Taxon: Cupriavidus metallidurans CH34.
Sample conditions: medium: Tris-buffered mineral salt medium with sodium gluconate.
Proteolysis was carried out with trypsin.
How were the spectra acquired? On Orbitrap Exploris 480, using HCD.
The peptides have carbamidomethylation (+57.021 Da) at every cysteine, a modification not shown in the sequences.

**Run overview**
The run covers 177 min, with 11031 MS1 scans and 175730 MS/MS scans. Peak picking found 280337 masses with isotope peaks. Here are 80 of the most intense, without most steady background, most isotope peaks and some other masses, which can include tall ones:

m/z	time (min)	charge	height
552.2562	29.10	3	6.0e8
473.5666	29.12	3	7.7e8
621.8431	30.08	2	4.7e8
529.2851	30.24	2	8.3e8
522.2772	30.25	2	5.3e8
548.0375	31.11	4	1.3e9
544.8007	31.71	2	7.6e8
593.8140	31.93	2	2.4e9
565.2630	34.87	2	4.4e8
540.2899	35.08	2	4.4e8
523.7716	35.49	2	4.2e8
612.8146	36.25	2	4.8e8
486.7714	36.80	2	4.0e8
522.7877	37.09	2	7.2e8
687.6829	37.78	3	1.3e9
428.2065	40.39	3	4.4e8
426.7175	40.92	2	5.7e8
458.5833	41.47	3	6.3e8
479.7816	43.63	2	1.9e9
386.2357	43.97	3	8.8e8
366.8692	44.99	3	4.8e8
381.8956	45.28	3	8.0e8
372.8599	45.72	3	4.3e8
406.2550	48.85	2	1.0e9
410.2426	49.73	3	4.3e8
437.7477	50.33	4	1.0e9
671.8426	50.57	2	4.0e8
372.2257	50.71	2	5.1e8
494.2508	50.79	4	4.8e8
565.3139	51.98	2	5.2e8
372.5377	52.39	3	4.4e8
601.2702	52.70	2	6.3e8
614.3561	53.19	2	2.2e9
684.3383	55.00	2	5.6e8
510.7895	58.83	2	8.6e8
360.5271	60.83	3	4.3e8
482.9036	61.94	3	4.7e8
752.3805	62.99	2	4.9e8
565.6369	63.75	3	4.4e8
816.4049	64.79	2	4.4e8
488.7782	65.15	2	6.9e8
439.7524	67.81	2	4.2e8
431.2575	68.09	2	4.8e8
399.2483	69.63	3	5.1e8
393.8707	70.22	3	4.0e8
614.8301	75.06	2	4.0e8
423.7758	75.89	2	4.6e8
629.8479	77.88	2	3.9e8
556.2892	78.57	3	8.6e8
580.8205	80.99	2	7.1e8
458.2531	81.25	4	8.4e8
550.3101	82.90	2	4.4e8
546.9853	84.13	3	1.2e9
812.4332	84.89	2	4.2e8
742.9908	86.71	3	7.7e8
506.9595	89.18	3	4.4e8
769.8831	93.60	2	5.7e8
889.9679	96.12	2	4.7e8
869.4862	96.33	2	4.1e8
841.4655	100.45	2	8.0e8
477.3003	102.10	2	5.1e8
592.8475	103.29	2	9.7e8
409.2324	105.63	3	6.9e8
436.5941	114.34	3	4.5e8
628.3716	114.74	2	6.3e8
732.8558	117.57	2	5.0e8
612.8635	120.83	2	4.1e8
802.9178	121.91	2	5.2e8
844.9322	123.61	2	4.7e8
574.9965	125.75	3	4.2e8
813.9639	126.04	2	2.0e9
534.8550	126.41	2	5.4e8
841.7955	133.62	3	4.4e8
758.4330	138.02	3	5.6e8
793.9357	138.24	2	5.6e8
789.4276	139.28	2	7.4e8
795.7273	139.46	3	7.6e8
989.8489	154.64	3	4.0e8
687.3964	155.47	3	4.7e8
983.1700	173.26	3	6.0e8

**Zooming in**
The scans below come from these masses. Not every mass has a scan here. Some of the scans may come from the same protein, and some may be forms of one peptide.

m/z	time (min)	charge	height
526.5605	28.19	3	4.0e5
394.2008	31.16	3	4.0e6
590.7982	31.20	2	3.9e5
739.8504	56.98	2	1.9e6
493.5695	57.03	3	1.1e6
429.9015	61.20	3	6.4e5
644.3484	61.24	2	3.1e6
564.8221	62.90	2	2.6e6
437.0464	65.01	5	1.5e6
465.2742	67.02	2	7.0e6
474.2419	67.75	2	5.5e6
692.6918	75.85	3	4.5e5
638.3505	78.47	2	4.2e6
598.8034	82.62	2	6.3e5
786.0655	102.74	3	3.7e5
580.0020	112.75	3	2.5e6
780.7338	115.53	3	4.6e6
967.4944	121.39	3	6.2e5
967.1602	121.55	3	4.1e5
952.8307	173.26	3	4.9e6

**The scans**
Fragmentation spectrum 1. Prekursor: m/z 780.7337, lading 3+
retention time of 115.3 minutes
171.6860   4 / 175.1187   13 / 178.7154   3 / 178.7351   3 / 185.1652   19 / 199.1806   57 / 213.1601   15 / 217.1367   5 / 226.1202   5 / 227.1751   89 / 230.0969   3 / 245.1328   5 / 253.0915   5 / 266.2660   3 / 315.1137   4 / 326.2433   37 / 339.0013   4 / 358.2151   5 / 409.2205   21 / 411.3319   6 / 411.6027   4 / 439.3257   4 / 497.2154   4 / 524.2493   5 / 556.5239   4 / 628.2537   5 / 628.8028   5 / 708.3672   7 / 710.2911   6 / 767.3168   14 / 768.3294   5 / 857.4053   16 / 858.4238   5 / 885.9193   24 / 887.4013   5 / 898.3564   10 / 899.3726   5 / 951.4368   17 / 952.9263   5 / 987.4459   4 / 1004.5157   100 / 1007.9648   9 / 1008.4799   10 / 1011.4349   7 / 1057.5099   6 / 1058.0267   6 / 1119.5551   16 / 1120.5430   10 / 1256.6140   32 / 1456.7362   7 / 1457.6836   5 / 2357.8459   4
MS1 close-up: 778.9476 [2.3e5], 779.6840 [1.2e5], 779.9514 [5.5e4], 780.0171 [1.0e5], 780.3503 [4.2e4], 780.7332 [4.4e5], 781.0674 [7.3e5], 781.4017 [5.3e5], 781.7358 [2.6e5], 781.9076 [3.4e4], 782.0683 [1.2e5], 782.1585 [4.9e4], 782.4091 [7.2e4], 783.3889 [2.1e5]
Leading candidate: LLVIMGPCSIHDPQAALDYAR (confidence 99%)
Marked peaks:
mz,ion
175.1187,y1
185.1652,internal LV-CO
199.1806,a2
213.1601,internal LV
217.1367,internal IM-CO
226.1202,internal PQ
227.1751,b2
245.1328,internal IM
253.0915,internal HD
315.1137,internal GPC
326.2433,b3
409.2205,y3
411.3319,a4
439.3257,b4
524.2493,y4
628.8028,y11++
708.3672,y6
710.2911,internal PCSIHD
857.4053,y15++
885.9193,y16++
951.4368,y17++
1004.5157,y9
1007.9648,y18++
1057.5099,y19++
1119.5551,y10
1256.6140,y11
1456.7362,y13

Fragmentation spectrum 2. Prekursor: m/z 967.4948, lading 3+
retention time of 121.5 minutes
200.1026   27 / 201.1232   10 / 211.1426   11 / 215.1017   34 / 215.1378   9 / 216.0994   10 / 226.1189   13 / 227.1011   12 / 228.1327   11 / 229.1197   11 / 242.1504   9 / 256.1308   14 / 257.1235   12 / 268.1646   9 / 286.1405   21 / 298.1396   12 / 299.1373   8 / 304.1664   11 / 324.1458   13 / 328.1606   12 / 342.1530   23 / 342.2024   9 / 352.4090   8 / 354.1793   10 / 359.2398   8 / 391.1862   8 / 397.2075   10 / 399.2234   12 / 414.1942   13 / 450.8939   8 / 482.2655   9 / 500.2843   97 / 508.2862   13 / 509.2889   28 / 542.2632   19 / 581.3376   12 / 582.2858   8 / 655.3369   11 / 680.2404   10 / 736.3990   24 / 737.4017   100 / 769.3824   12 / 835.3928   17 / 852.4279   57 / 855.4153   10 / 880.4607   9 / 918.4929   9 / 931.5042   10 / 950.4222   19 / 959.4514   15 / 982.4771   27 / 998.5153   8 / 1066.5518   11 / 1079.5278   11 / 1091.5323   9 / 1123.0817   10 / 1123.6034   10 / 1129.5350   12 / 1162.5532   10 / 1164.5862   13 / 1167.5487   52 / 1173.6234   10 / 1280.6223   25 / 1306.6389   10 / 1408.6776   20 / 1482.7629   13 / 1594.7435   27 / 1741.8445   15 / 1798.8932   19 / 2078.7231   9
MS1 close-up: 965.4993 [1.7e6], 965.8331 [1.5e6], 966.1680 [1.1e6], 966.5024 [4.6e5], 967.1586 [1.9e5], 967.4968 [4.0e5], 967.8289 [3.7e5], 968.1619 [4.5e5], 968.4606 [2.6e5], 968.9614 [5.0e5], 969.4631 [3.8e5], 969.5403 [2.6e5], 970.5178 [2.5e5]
Leading candidate: DVAQQISGGSQSIFGLM(+15.99)VESHLVPGAQK via the M+1 peak (confidence 60%)
Marked peaks:
mz,ion
215.1017,b2
286.1405,b3
414.1942,b4
500.2843,y5
542.2632,b5
655.3369,b6
1123.0817,y22++

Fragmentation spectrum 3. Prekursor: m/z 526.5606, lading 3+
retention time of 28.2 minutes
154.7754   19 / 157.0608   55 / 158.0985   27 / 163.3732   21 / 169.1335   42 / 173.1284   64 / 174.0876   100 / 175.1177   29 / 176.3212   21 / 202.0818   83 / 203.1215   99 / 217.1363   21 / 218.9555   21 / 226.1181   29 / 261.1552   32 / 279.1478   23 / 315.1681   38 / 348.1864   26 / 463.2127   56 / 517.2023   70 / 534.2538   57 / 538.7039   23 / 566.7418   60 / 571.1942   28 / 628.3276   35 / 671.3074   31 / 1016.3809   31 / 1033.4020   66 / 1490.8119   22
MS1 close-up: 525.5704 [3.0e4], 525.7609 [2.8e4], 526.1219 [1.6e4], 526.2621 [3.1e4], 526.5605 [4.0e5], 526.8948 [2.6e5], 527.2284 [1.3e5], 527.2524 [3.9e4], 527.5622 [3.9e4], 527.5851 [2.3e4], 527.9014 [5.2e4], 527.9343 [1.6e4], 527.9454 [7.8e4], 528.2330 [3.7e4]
Leading candidate: NSLMVDCSHAN(+0.98)SNK (confidence 95%)
Marked peaks:
mz,ion
174.0876,a2
202.0818,b2
261.1552,y2
315.1681,b3
348.1864,y3
463.2127,y4
517.2023,y9++
534.2538,y5
566.7418,y10++
671.3074,y6
1016.3809,y9-NH3
1033.4020,y9

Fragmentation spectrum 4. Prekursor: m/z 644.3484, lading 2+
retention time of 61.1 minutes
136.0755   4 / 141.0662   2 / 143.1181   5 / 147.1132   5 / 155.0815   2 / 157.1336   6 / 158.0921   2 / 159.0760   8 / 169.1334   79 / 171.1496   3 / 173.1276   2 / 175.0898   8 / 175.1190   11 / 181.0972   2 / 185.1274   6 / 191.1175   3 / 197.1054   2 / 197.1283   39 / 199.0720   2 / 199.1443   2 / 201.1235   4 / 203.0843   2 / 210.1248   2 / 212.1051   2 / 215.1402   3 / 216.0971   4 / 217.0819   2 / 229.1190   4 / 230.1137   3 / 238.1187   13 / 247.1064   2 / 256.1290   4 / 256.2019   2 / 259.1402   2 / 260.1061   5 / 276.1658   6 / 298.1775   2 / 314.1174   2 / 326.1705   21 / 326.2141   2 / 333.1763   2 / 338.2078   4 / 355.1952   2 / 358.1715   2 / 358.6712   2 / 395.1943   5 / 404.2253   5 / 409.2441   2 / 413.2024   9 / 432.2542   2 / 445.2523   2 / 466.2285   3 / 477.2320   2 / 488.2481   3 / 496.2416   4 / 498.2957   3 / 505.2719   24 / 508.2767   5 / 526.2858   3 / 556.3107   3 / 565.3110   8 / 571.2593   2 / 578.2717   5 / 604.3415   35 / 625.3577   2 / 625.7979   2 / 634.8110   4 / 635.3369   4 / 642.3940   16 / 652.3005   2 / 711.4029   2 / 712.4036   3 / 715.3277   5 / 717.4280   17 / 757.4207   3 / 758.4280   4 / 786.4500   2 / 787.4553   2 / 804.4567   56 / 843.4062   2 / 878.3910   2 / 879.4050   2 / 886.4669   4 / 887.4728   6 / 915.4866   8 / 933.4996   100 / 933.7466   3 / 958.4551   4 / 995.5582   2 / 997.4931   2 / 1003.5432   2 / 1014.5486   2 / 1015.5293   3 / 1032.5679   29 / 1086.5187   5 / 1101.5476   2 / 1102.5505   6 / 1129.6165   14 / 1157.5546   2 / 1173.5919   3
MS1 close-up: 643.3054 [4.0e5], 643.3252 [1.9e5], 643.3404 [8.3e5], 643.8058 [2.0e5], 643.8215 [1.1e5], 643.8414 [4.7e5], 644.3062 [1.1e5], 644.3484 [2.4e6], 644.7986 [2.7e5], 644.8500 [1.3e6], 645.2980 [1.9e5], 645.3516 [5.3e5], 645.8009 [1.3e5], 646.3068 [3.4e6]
Leading candidate: GTPVESLVTQTR (confidence 99%)
Marked peaks:
mz,ion
141.0662,b2-H2O
158.0921,y1-NH3
159.0760,b2
169.1334,internal PV-CO
173.1276,internal SL-CO
175.1190,y1
197.1283,internal PV
199.0720,internal ES-H2O
201.1235,internal SL
217.0819,internal ES
229.1190,internal VE
230.1137,internal TQ
238.1187,b3-H2O
256.1290,b3
259.1402,y2-NH3
276.1658,y2
298.1775,internal TPV
326.1705,internal PVE
355.1952,b4
404.2253,y3
413.2024,internal PVES
466.2285,b5-H2O
488.2481,y4-NH3
505.2719,y4
508.2767,y9-NH3++
526.2858,internal PVESL
556.3107,y10-H2O++
565.3110,y10++
604.3415,y5
625.3577,internal PVESLV
635.3369,parent-H2O++
717.4280,y6
786.4500,y7-H2O
804.4567,y7
915.4866,y8-H2O
933.4996,y8
1014.5486,y9-H2O
1032.5679,y9
1129.6165,y10

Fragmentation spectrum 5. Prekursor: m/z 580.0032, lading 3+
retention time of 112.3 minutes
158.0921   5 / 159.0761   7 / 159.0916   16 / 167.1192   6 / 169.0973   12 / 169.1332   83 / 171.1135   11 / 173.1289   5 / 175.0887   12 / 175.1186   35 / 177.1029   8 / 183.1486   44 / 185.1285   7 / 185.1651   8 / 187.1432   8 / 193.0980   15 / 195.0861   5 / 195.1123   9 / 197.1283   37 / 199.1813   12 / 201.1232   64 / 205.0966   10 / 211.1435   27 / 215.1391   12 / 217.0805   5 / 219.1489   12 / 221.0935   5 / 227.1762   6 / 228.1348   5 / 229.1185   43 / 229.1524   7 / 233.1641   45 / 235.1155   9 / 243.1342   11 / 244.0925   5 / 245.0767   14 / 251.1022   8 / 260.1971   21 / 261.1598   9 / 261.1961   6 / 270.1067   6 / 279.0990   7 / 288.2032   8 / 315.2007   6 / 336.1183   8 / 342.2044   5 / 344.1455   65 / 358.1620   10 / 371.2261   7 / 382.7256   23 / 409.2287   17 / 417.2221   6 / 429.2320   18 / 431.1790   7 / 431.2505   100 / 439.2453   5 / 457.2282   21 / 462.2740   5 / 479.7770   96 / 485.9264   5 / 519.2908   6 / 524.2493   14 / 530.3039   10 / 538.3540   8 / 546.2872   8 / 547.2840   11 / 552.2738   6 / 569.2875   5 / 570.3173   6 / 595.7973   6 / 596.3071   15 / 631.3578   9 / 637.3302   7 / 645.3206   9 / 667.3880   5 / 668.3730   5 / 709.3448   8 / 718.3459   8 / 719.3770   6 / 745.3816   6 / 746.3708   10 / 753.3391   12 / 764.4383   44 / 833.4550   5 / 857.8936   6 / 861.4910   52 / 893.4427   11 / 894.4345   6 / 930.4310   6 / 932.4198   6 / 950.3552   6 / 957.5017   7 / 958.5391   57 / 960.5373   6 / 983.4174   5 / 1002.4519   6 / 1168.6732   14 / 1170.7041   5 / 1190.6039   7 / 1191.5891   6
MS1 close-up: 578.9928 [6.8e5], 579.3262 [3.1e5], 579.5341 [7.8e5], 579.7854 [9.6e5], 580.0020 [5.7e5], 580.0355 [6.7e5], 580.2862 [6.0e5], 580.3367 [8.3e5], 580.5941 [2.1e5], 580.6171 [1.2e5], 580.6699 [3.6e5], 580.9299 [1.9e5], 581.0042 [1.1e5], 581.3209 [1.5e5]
Leading candidate: VEDIIPLPPPEHLIR (confidence 99%)
Marked peaks:
mz,ion
158.0921,y1-NH3
167.1192,internal PP-CO
175.1186,y1
183.1486,internal IP-CO
195.1123,internal PP
199.1813,internal II-CO
201.1232,a2
211.1435,internal IP
217.0805,internal ED-CO
227.1762,internal II
229.1185,b2
245.0767,internal ED
261.1598,y4-NH3++
288.2032,y2
342.2044,internal DII
344.1455,b3
358.1620,internal EDI
382.7256,y6++
429.2320,a4
431.2505,y7++
457.2282,b4
479.7770,y8++
570.3173,b5
667.3880,y5
764.4383,y6
861.4910,y7
958.5391,y8
1168.6732,y10

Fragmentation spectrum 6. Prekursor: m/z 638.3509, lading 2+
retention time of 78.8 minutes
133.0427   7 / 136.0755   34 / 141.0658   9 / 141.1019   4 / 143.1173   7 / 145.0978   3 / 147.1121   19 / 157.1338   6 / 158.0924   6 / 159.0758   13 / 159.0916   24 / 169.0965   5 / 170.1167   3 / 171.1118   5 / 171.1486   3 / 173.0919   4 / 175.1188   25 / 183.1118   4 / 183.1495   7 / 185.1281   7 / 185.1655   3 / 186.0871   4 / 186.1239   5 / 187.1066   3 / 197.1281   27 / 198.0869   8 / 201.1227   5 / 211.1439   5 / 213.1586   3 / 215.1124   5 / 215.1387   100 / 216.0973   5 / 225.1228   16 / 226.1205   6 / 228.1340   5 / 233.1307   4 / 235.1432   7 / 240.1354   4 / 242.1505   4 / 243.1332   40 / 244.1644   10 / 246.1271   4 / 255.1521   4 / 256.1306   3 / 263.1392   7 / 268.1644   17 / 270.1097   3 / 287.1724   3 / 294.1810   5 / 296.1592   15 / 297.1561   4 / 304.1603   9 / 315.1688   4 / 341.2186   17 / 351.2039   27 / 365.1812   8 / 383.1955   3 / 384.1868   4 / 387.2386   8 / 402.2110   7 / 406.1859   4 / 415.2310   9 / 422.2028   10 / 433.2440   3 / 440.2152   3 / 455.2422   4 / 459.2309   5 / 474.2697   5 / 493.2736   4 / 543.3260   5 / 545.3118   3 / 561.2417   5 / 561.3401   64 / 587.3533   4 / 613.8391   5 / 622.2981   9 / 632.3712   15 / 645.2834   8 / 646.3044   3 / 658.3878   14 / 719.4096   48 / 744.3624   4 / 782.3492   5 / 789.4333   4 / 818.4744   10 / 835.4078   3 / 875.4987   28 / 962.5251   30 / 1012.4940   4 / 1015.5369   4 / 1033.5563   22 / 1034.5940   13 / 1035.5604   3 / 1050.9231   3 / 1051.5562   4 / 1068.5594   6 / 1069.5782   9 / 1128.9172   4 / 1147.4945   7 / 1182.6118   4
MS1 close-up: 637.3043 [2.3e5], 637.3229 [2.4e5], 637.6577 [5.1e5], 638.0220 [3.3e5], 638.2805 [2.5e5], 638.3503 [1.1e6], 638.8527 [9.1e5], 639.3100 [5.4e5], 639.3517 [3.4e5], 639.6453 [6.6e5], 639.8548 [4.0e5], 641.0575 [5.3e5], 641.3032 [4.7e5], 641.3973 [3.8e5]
Leading candidate: ELASGVSAPIGFK (confidence 99%)
Marked peaks:
mz,ion
141.0658,internal AS-H2O
141.1019,internal AP-CO
143.1173,internal IG-CO
147.1121,y1
157.1338,internal LA-CO
159.0758,internal AS
169.0965,internal AP
171.1118,internal IG
183.1495,internal PI-CO
185.1281,internal LA
187.1066,internal VS
198.0869,internal ASG-H2O
211.1439,internal PI
215.1387,a2
216.0973,internal ASG
225.1228,b2-H2O
243.1332,b2
256.1306,internal SAP
268.1644,internal PIG
294.1810,y2
296.1592,b3-H2O
351.2039,y3
383.1955,b4-H2O
415.2310,internal PIGF
440.2152,b5-H2O
561.3401,y5
632.3712,y6
719.4096,y7
818.4744,y8
875.4987,y9
962.5251,y10
1015.5369,y11-H2O
1033.5563,y11

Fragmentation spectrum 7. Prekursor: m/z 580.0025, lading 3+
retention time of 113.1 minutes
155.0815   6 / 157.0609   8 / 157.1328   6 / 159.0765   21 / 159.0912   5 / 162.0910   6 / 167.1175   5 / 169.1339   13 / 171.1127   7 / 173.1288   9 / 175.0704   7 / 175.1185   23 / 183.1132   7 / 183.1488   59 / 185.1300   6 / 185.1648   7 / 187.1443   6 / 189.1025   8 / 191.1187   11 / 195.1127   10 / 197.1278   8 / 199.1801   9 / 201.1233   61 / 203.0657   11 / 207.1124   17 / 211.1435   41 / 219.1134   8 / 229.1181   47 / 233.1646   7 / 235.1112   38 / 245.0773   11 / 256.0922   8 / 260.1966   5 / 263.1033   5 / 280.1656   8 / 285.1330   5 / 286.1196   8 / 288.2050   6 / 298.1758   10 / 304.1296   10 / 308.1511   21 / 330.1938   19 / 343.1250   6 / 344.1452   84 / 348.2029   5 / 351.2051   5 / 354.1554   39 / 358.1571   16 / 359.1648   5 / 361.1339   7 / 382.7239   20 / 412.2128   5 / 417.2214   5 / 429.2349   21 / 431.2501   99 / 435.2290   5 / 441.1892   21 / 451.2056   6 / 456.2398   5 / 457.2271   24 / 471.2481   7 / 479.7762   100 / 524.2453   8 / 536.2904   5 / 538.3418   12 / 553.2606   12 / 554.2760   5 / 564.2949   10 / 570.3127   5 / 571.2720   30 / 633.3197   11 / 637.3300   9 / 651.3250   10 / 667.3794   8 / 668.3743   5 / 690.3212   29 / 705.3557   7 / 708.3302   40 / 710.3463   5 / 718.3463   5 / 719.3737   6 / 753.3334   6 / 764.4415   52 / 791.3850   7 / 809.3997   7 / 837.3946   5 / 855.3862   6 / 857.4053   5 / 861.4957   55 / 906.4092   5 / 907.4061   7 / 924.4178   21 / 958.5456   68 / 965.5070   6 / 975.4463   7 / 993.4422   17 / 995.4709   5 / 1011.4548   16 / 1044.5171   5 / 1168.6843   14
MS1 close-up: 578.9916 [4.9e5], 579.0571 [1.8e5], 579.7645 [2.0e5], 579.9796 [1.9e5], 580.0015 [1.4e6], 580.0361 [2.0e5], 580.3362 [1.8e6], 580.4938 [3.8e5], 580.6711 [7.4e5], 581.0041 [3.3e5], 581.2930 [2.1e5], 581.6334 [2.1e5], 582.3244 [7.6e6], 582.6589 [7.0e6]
The same precursor as scan 5. Recurring here: that scan's y2, y6, y6++, y7, y7++, y8, y8++ and y10.
Leading candidate: VEDIIPLPPPEHLIR (confidence 99%)
Marked peaks:
mz,ion
167.1175,internal PP-CO
175.1185,y1
183.1488,internal IP-CO
195.1127,internal PP
201.1233,a2
211.1435,internal IP
229.1181,b2
245.0773,internal ED
288.2050,y2
344.1452,b3
382.7239,y6++
429.2349,a4
431.2501,y7++
457.2271,b4
471.2481,internal EDII
479.7762,y8++
538.3418,y4
570.3127,b5
764.4415,y6
861.4957,y7
958.5456,y8
1168.6843,y10

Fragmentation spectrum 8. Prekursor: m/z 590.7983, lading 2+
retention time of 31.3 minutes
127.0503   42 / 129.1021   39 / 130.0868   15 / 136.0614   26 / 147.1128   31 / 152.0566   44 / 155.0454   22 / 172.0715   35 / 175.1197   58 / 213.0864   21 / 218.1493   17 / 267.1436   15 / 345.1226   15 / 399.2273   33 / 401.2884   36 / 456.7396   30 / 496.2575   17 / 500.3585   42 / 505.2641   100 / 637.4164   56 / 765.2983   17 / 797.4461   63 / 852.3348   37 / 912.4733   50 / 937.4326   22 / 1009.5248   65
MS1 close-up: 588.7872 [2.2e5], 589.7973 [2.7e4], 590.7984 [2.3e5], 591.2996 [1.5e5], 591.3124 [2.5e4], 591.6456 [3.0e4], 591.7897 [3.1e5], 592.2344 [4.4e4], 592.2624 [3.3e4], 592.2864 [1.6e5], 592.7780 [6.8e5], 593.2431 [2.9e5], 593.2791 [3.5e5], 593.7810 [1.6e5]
Leading candidate: GNPDCHVILR (confidence 99%)
Marked peaks:
mz,ion
155.0454,b2-NH3
172.0715,b2
175.1197,y1
213.0864,internal PD
399.2273,y6++
401.2884,y3
456.7396,y7++
496.2575,y8-H2O++
500.3585,y4
505.2641,y8++
637.4164,y5
797.4461,y6
912.4733,y7
1009.5248,y8

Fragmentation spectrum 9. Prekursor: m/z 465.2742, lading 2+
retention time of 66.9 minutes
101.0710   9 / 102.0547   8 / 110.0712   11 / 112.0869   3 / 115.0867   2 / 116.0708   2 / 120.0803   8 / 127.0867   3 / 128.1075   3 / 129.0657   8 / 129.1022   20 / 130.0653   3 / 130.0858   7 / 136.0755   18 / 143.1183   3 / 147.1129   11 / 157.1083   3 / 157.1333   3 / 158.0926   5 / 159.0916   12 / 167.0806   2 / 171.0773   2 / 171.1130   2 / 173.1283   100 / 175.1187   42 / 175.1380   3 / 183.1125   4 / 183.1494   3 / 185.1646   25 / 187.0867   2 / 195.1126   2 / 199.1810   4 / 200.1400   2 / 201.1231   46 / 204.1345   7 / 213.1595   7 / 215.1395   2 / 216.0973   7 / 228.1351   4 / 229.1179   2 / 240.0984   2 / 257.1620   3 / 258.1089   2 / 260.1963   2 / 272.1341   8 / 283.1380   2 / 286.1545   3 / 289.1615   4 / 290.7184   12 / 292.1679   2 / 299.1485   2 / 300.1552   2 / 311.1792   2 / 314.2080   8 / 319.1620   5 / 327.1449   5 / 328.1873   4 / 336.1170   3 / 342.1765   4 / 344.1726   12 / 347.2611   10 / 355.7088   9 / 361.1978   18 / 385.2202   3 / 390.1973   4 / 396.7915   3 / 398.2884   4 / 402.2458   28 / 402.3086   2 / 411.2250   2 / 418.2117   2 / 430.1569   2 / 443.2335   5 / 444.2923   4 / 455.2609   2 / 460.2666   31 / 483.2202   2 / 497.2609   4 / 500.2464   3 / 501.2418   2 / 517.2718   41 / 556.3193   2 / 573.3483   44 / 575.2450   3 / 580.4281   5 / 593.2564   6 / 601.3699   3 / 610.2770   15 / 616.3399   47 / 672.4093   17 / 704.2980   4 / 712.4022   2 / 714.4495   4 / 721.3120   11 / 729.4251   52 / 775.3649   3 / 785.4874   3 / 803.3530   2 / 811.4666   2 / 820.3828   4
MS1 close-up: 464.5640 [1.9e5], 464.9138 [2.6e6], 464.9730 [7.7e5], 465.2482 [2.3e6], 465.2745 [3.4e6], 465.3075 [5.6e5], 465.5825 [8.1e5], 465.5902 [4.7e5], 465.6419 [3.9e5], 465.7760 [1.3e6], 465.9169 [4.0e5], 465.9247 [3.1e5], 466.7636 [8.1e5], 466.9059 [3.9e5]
Leading candidate: SLLVDINR (confidence 99%)
Marked peaks:
mz,ion
112.0869,Imm-R-NH3
157.1083,y1-H2O
158.0926,y1-NH3
173.1283,a2
175.1187,y1
183.1125,b2-H2O
185.1646,internal LV-CO
200.1400,internal IN-CO
201.1231,b2
213.1595,internal LV
228.1351,internal IN
229.1179,internal DI
272.1341,y2-NH3
289.1615,y2
314.2080,b3
328.1873,internal LVD
385.2202,y3-NH3
402.2458,y3
500.2464,y4-NH3
517.2718,y4
616.3399,y5
712.4022,y6-NH3
729.4251,y6
Further peaks fit a co-eluting peptide: KYGDEQVLVWR, 3+, precursor 464.91. Ions: b2 292.1679, y2 361.1978, y3 460.2666, y4 573.3483, b5 593.2564, b6 721.3120, b7 820.3828

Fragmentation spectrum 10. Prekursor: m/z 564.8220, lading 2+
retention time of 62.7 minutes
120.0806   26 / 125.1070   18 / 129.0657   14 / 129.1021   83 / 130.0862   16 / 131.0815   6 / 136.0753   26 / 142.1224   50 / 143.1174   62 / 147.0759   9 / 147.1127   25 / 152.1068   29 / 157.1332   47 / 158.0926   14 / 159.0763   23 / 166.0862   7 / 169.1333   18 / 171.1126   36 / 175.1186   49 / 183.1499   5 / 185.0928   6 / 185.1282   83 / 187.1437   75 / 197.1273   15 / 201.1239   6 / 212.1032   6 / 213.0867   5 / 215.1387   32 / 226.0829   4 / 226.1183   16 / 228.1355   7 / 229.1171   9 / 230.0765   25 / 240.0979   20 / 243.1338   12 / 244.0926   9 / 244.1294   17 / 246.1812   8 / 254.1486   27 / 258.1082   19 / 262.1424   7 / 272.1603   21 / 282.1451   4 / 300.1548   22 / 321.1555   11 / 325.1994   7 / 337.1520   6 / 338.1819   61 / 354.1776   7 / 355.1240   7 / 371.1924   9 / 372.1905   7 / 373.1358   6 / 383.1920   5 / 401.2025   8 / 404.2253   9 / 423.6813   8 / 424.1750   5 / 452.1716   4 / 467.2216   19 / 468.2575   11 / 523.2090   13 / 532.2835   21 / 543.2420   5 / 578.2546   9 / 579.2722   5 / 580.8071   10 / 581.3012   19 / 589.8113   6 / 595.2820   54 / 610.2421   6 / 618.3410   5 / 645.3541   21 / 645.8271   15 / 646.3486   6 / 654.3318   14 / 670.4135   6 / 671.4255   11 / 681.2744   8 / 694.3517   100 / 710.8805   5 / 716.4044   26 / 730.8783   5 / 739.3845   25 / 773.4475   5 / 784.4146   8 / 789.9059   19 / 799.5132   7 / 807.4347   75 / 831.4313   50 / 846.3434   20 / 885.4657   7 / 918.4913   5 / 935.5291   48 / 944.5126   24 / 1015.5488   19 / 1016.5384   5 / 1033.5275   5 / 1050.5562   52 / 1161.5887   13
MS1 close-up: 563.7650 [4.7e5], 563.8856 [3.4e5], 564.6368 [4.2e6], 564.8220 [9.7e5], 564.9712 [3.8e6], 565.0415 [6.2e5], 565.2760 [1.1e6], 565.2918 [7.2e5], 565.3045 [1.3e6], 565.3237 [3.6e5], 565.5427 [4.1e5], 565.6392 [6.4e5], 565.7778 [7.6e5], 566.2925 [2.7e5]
Leading candidate: IAIDAIQAASR (confidence 99%)
Marked peaks:
mz,ion
157.1332,a2
158.0926,y1-NH3
175.1186,y1
185.1282,b2
404.2253,y4
532.2835,y5
716.4044,y7
831.4313,y8
944.5126,y9
1015.5488,y10

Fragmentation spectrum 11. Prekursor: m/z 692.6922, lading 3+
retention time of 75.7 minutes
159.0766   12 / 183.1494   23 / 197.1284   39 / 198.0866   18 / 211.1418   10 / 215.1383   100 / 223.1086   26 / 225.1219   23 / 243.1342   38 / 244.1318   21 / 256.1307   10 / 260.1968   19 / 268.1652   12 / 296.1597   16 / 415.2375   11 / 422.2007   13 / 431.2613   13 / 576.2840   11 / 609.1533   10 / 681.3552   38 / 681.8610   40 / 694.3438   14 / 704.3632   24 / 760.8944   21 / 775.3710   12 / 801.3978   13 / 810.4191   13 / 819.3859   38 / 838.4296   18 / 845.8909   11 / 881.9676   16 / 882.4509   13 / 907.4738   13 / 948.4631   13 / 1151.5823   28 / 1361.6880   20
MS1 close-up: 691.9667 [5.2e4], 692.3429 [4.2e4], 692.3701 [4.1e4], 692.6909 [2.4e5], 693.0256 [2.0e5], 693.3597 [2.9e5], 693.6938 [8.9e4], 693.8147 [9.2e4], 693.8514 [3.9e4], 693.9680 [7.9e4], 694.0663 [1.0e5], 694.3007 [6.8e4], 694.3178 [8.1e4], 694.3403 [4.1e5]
Compared with scan 6, this peptide measures about 800.37 Da heavier. The peaks in common include scan 6's b2. Moved by the same mass: that scan's y3 to 1151.5823 (y11 here), y5 to 1361.6880 (y13 here).
Leading candidate: ELASGVSAPIGFKN(+0.98)GTDGNIK (confidence 90%)
Marked peaks:
mz,ion
159.0766,internal AS
215.1383,a2
225.1219,b2-H2O
243.1342,b2
256.1307,internal SAP
260.1968,y2
268.1652,internal PIG
296.1597,b3-H2O
415.2375,internal PIGF
431.2613,y4
576.2840,y11++
681.3552,y13++
681.8610,y13++ 13C
704.3632,y7
801.3978,y16-NH3++
819.3859,y8
838.4296,y17++
881.9676,y18++
907.4738,b10-H2O
1151.5823,y11
1361.6880,y13

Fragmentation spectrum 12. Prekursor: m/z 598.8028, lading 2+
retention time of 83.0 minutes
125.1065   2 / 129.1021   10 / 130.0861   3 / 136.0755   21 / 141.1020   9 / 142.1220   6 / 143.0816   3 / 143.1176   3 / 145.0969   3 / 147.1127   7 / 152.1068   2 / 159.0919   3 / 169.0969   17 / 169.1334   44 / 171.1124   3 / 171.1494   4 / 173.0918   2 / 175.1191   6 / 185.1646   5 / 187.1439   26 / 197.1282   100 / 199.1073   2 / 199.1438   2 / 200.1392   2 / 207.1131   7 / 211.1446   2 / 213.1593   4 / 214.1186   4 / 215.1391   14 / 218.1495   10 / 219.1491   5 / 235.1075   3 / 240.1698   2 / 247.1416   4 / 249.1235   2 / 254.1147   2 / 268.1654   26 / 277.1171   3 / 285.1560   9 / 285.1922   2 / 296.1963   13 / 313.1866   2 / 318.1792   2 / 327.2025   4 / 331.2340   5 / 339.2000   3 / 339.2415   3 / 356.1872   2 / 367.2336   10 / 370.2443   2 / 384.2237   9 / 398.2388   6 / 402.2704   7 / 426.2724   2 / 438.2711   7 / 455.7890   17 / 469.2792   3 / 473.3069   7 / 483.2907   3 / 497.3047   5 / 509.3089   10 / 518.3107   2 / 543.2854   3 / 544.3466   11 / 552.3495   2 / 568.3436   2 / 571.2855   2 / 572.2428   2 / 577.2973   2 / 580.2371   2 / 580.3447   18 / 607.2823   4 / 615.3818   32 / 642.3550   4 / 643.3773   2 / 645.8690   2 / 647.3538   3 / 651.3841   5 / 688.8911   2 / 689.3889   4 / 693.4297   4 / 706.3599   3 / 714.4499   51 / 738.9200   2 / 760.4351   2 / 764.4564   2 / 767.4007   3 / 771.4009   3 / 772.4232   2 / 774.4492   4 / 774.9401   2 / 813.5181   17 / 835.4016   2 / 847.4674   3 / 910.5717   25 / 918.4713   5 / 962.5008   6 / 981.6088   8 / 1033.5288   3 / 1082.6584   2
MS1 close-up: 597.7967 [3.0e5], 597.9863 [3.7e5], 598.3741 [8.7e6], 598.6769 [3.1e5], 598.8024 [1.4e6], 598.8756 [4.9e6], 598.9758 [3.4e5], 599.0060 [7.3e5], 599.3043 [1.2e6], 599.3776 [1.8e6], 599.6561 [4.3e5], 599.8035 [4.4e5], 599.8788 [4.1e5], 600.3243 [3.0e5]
Leading candidate: YADSLEIVMR (confidence 90%)
Marked peaks:
mz,ion
136.0755,Imm-Y
175.1191,y1
207.1131,a2
235.1075,b2
518.3107,y4
647.3538,y5
760.4351,y6
847.4674,y7
962.5008,y8
1033.5288,y9

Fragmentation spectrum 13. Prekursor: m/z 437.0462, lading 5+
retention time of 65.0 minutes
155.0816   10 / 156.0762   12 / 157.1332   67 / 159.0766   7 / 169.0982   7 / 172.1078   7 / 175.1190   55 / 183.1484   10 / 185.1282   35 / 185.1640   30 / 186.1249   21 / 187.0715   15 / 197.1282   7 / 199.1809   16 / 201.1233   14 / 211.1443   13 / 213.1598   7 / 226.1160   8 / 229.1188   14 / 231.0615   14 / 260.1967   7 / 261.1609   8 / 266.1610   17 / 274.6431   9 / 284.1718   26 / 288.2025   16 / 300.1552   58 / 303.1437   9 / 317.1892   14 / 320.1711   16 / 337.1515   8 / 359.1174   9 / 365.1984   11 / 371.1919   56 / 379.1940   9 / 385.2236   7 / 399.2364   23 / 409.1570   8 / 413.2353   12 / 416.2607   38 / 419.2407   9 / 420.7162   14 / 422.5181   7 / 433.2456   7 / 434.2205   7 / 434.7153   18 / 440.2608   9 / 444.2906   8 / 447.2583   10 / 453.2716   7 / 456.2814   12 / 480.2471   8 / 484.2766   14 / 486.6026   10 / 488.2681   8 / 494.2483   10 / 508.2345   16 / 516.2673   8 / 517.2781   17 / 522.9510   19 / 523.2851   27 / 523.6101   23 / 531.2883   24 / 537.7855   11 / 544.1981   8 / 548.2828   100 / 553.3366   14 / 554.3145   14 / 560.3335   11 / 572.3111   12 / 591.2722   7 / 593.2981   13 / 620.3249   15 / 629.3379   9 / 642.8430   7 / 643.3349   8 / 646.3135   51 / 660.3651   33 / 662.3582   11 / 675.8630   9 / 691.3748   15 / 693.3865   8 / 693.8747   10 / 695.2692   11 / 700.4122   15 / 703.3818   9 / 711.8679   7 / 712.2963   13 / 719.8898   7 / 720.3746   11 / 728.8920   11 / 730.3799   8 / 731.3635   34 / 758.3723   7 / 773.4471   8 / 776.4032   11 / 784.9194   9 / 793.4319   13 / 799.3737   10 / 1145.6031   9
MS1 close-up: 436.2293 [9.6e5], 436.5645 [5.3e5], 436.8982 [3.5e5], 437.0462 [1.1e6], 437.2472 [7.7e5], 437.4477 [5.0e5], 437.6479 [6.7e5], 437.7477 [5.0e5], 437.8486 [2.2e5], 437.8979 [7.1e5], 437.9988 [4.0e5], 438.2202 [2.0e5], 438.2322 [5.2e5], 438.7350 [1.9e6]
Leading candidate: IAIDAIQAASRPHHFLGVHK (confidence 90%)
Marked peaks:
mz,ion
157.1332,a2
185.1282,b2
266.1610,y2-H2O
284.1718,y2
413.2353,b4
419.2407,y7++
440.2608,y4
456.2814,a5
484.2766,b5
553.3366,y5
693.3865,y12++
700.4122,y6
719.8898,y13-H2O++
720.3746,y13-NH3++
728.8920,y13++

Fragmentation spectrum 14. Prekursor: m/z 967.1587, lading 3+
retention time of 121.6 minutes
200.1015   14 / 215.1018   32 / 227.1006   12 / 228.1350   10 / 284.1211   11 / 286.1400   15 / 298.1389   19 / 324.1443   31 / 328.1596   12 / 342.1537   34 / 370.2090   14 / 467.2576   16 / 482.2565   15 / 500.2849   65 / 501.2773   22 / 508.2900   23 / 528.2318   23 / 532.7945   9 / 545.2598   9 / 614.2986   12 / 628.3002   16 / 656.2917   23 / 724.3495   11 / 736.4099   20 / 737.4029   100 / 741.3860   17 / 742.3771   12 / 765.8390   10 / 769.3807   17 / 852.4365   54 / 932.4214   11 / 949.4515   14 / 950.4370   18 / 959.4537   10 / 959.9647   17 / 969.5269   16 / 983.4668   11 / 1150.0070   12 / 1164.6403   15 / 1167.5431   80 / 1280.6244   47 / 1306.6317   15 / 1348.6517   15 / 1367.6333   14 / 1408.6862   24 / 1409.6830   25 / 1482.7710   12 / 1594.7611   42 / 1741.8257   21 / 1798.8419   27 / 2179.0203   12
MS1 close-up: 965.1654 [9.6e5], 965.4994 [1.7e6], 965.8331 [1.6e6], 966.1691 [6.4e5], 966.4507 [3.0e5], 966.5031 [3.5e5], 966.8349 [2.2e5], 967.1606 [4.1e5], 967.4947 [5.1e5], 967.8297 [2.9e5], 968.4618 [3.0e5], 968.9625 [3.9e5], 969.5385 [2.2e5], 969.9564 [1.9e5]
Leading candidate: DVAQQISGGSQSIFGLM(+15.99)VESHLVPGAQK (confidence 60%)
Marked peaks:
mz,ion
215.1018,b2
286.1400,b3
500.2849,y5
724.3495,b7-H2O
741.3860,y14++
742.3771,b7
1164.6403,y11

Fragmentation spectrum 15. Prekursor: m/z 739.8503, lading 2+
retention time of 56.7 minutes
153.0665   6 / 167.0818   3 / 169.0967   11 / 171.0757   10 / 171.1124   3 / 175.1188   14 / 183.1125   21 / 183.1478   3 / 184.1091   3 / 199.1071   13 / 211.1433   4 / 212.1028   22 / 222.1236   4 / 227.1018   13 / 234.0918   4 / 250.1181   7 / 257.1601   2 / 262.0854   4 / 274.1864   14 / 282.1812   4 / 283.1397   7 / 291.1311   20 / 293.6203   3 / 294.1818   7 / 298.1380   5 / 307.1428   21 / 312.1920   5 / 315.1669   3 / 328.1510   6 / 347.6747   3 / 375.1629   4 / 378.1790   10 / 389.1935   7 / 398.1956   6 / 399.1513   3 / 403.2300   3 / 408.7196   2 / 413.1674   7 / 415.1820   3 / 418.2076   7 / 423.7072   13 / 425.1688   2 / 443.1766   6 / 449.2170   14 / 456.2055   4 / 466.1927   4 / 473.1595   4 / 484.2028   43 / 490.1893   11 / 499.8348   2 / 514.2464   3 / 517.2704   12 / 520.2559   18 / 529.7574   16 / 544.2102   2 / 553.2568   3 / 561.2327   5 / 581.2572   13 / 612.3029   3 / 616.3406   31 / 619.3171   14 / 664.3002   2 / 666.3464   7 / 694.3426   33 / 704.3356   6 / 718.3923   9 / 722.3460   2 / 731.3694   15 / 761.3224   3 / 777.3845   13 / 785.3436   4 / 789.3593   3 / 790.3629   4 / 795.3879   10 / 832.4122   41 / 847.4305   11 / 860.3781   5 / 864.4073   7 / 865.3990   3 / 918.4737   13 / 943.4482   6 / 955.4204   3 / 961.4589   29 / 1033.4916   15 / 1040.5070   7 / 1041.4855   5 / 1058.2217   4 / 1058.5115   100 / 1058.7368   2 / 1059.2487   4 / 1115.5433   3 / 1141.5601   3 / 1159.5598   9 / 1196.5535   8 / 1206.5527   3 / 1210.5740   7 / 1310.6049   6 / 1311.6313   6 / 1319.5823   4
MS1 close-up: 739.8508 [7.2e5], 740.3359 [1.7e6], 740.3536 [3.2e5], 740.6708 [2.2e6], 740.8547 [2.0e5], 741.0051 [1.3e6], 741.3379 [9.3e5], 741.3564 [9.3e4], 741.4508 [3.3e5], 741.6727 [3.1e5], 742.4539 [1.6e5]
Leading candidate: APNYDAEVVAAACK (confidence 99%)
Marked peaks:
mz,ion
169.0967,b2
283.1397,b3
307.1428,y2
378.1790,y3
449.2170,y4
520.2559,y5
544.2102,b5-NH3
561.2327,b5
619.3171,y6
704.3356,y13++
718.3923,y7
761.3224,b7
847.4305,y8
860.3781,b8
918.4737,y9
1033.4916,y10
1196.5535,y11
1310.6049,y12

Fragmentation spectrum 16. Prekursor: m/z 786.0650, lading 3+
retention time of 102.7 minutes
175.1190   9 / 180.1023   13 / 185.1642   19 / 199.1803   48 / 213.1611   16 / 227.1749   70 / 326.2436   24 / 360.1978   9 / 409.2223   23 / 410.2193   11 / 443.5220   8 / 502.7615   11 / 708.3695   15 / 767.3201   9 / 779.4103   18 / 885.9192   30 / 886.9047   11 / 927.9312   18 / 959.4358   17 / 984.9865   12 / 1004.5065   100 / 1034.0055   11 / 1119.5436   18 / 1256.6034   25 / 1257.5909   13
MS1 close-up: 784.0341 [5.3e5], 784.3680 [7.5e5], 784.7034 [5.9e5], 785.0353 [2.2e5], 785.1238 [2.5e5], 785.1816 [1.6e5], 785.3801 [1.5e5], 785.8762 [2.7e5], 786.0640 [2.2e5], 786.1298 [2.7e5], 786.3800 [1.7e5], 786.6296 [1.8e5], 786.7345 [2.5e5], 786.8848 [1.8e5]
Compared with scan 1, this peptide measures about 15.99 Da heavier. Recurring here: that scan's b3, y1, y3, y6, y9, y10, y11 and y16++. Moved by the same mass, divided by the ion's charge: scan 1's y17++ to 959.4358.
Leading candidate: LLVIM(+15.99)GPCSIHDPQAALDYAR (confidence 99%)
Marked peaks:
mz,ion
175.1190,y1
185.1642,internal LV-CO
199.1803,a2
213.1611,internal LV
227.1749,b2
326.2436,b3
360.1978,internal VIM(+15.99)
409.2223,y3
502.7615,y9++
708.3695,y6
779.4103,y7
885.9192,y16++
959.4358,y17++
1004.5065,y9
1119.5436,y10
1256.6034,y11

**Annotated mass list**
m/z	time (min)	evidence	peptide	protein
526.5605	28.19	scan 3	NSLMVDCSHAN(+0.98)SNK	aroG
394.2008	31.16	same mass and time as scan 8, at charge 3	GNPDCHVILR	aroG
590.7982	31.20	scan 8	GNPDCHVILR	aroG
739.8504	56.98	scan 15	APNYDAEVVAAACK	aroG
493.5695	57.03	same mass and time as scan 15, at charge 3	APNYDAEVVAAACK	aroG
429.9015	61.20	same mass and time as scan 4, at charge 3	GTPVESLVTQTR	aroG
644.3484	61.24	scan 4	GTPVESLVTQTR	aroG
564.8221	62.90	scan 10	IAIDAIQAASR	aroG
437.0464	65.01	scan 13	IAIDAIQAASRPHHFLGVHK	aroG
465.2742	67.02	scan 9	SLLVDINR	aroG
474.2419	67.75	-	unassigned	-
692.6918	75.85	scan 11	ELASGVSAPIGFKN(+0.98)GTDGNIK	aroG
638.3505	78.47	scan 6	ELASGVSAPIGFK	aroG
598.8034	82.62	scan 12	YADSLEIVMR	aroG
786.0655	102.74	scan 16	LLVIM(+15.99)GPCSIHDPQAALDYAR	aroG
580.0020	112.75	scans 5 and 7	VEDIIPLPPPEHLIR	aroG
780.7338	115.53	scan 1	LLVIMGPCSIHDPQAALDYAR	aroG
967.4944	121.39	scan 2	DVAQQISGGSQSIFGLM(+15.99)VESHLVPGAQK via the M+1 peak (uncertain)	aroG, if the peptide is right
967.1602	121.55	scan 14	DVAQQISGGSQSIFGLM(+15.99)VESHLVPGAQK (uncertain)	aroG, if the peptide is right
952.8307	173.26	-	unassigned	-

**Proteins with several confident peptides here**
- Scans 1, 3, 4, 5, 6, 7, 8, 9, 10, 11, 12, 13, 15 and 16: 12 peptides of Phospho-2-dehydro-3-deoxyheptonate aldolase (aroG, Q1LMR4). These scans cover residues 30-44, 50-61, 75-95, 104-113, 149-156, 195-235, 246-255, 259-272 and 281-294 of its 380 residues. Scans 2 and 14 may belong here too.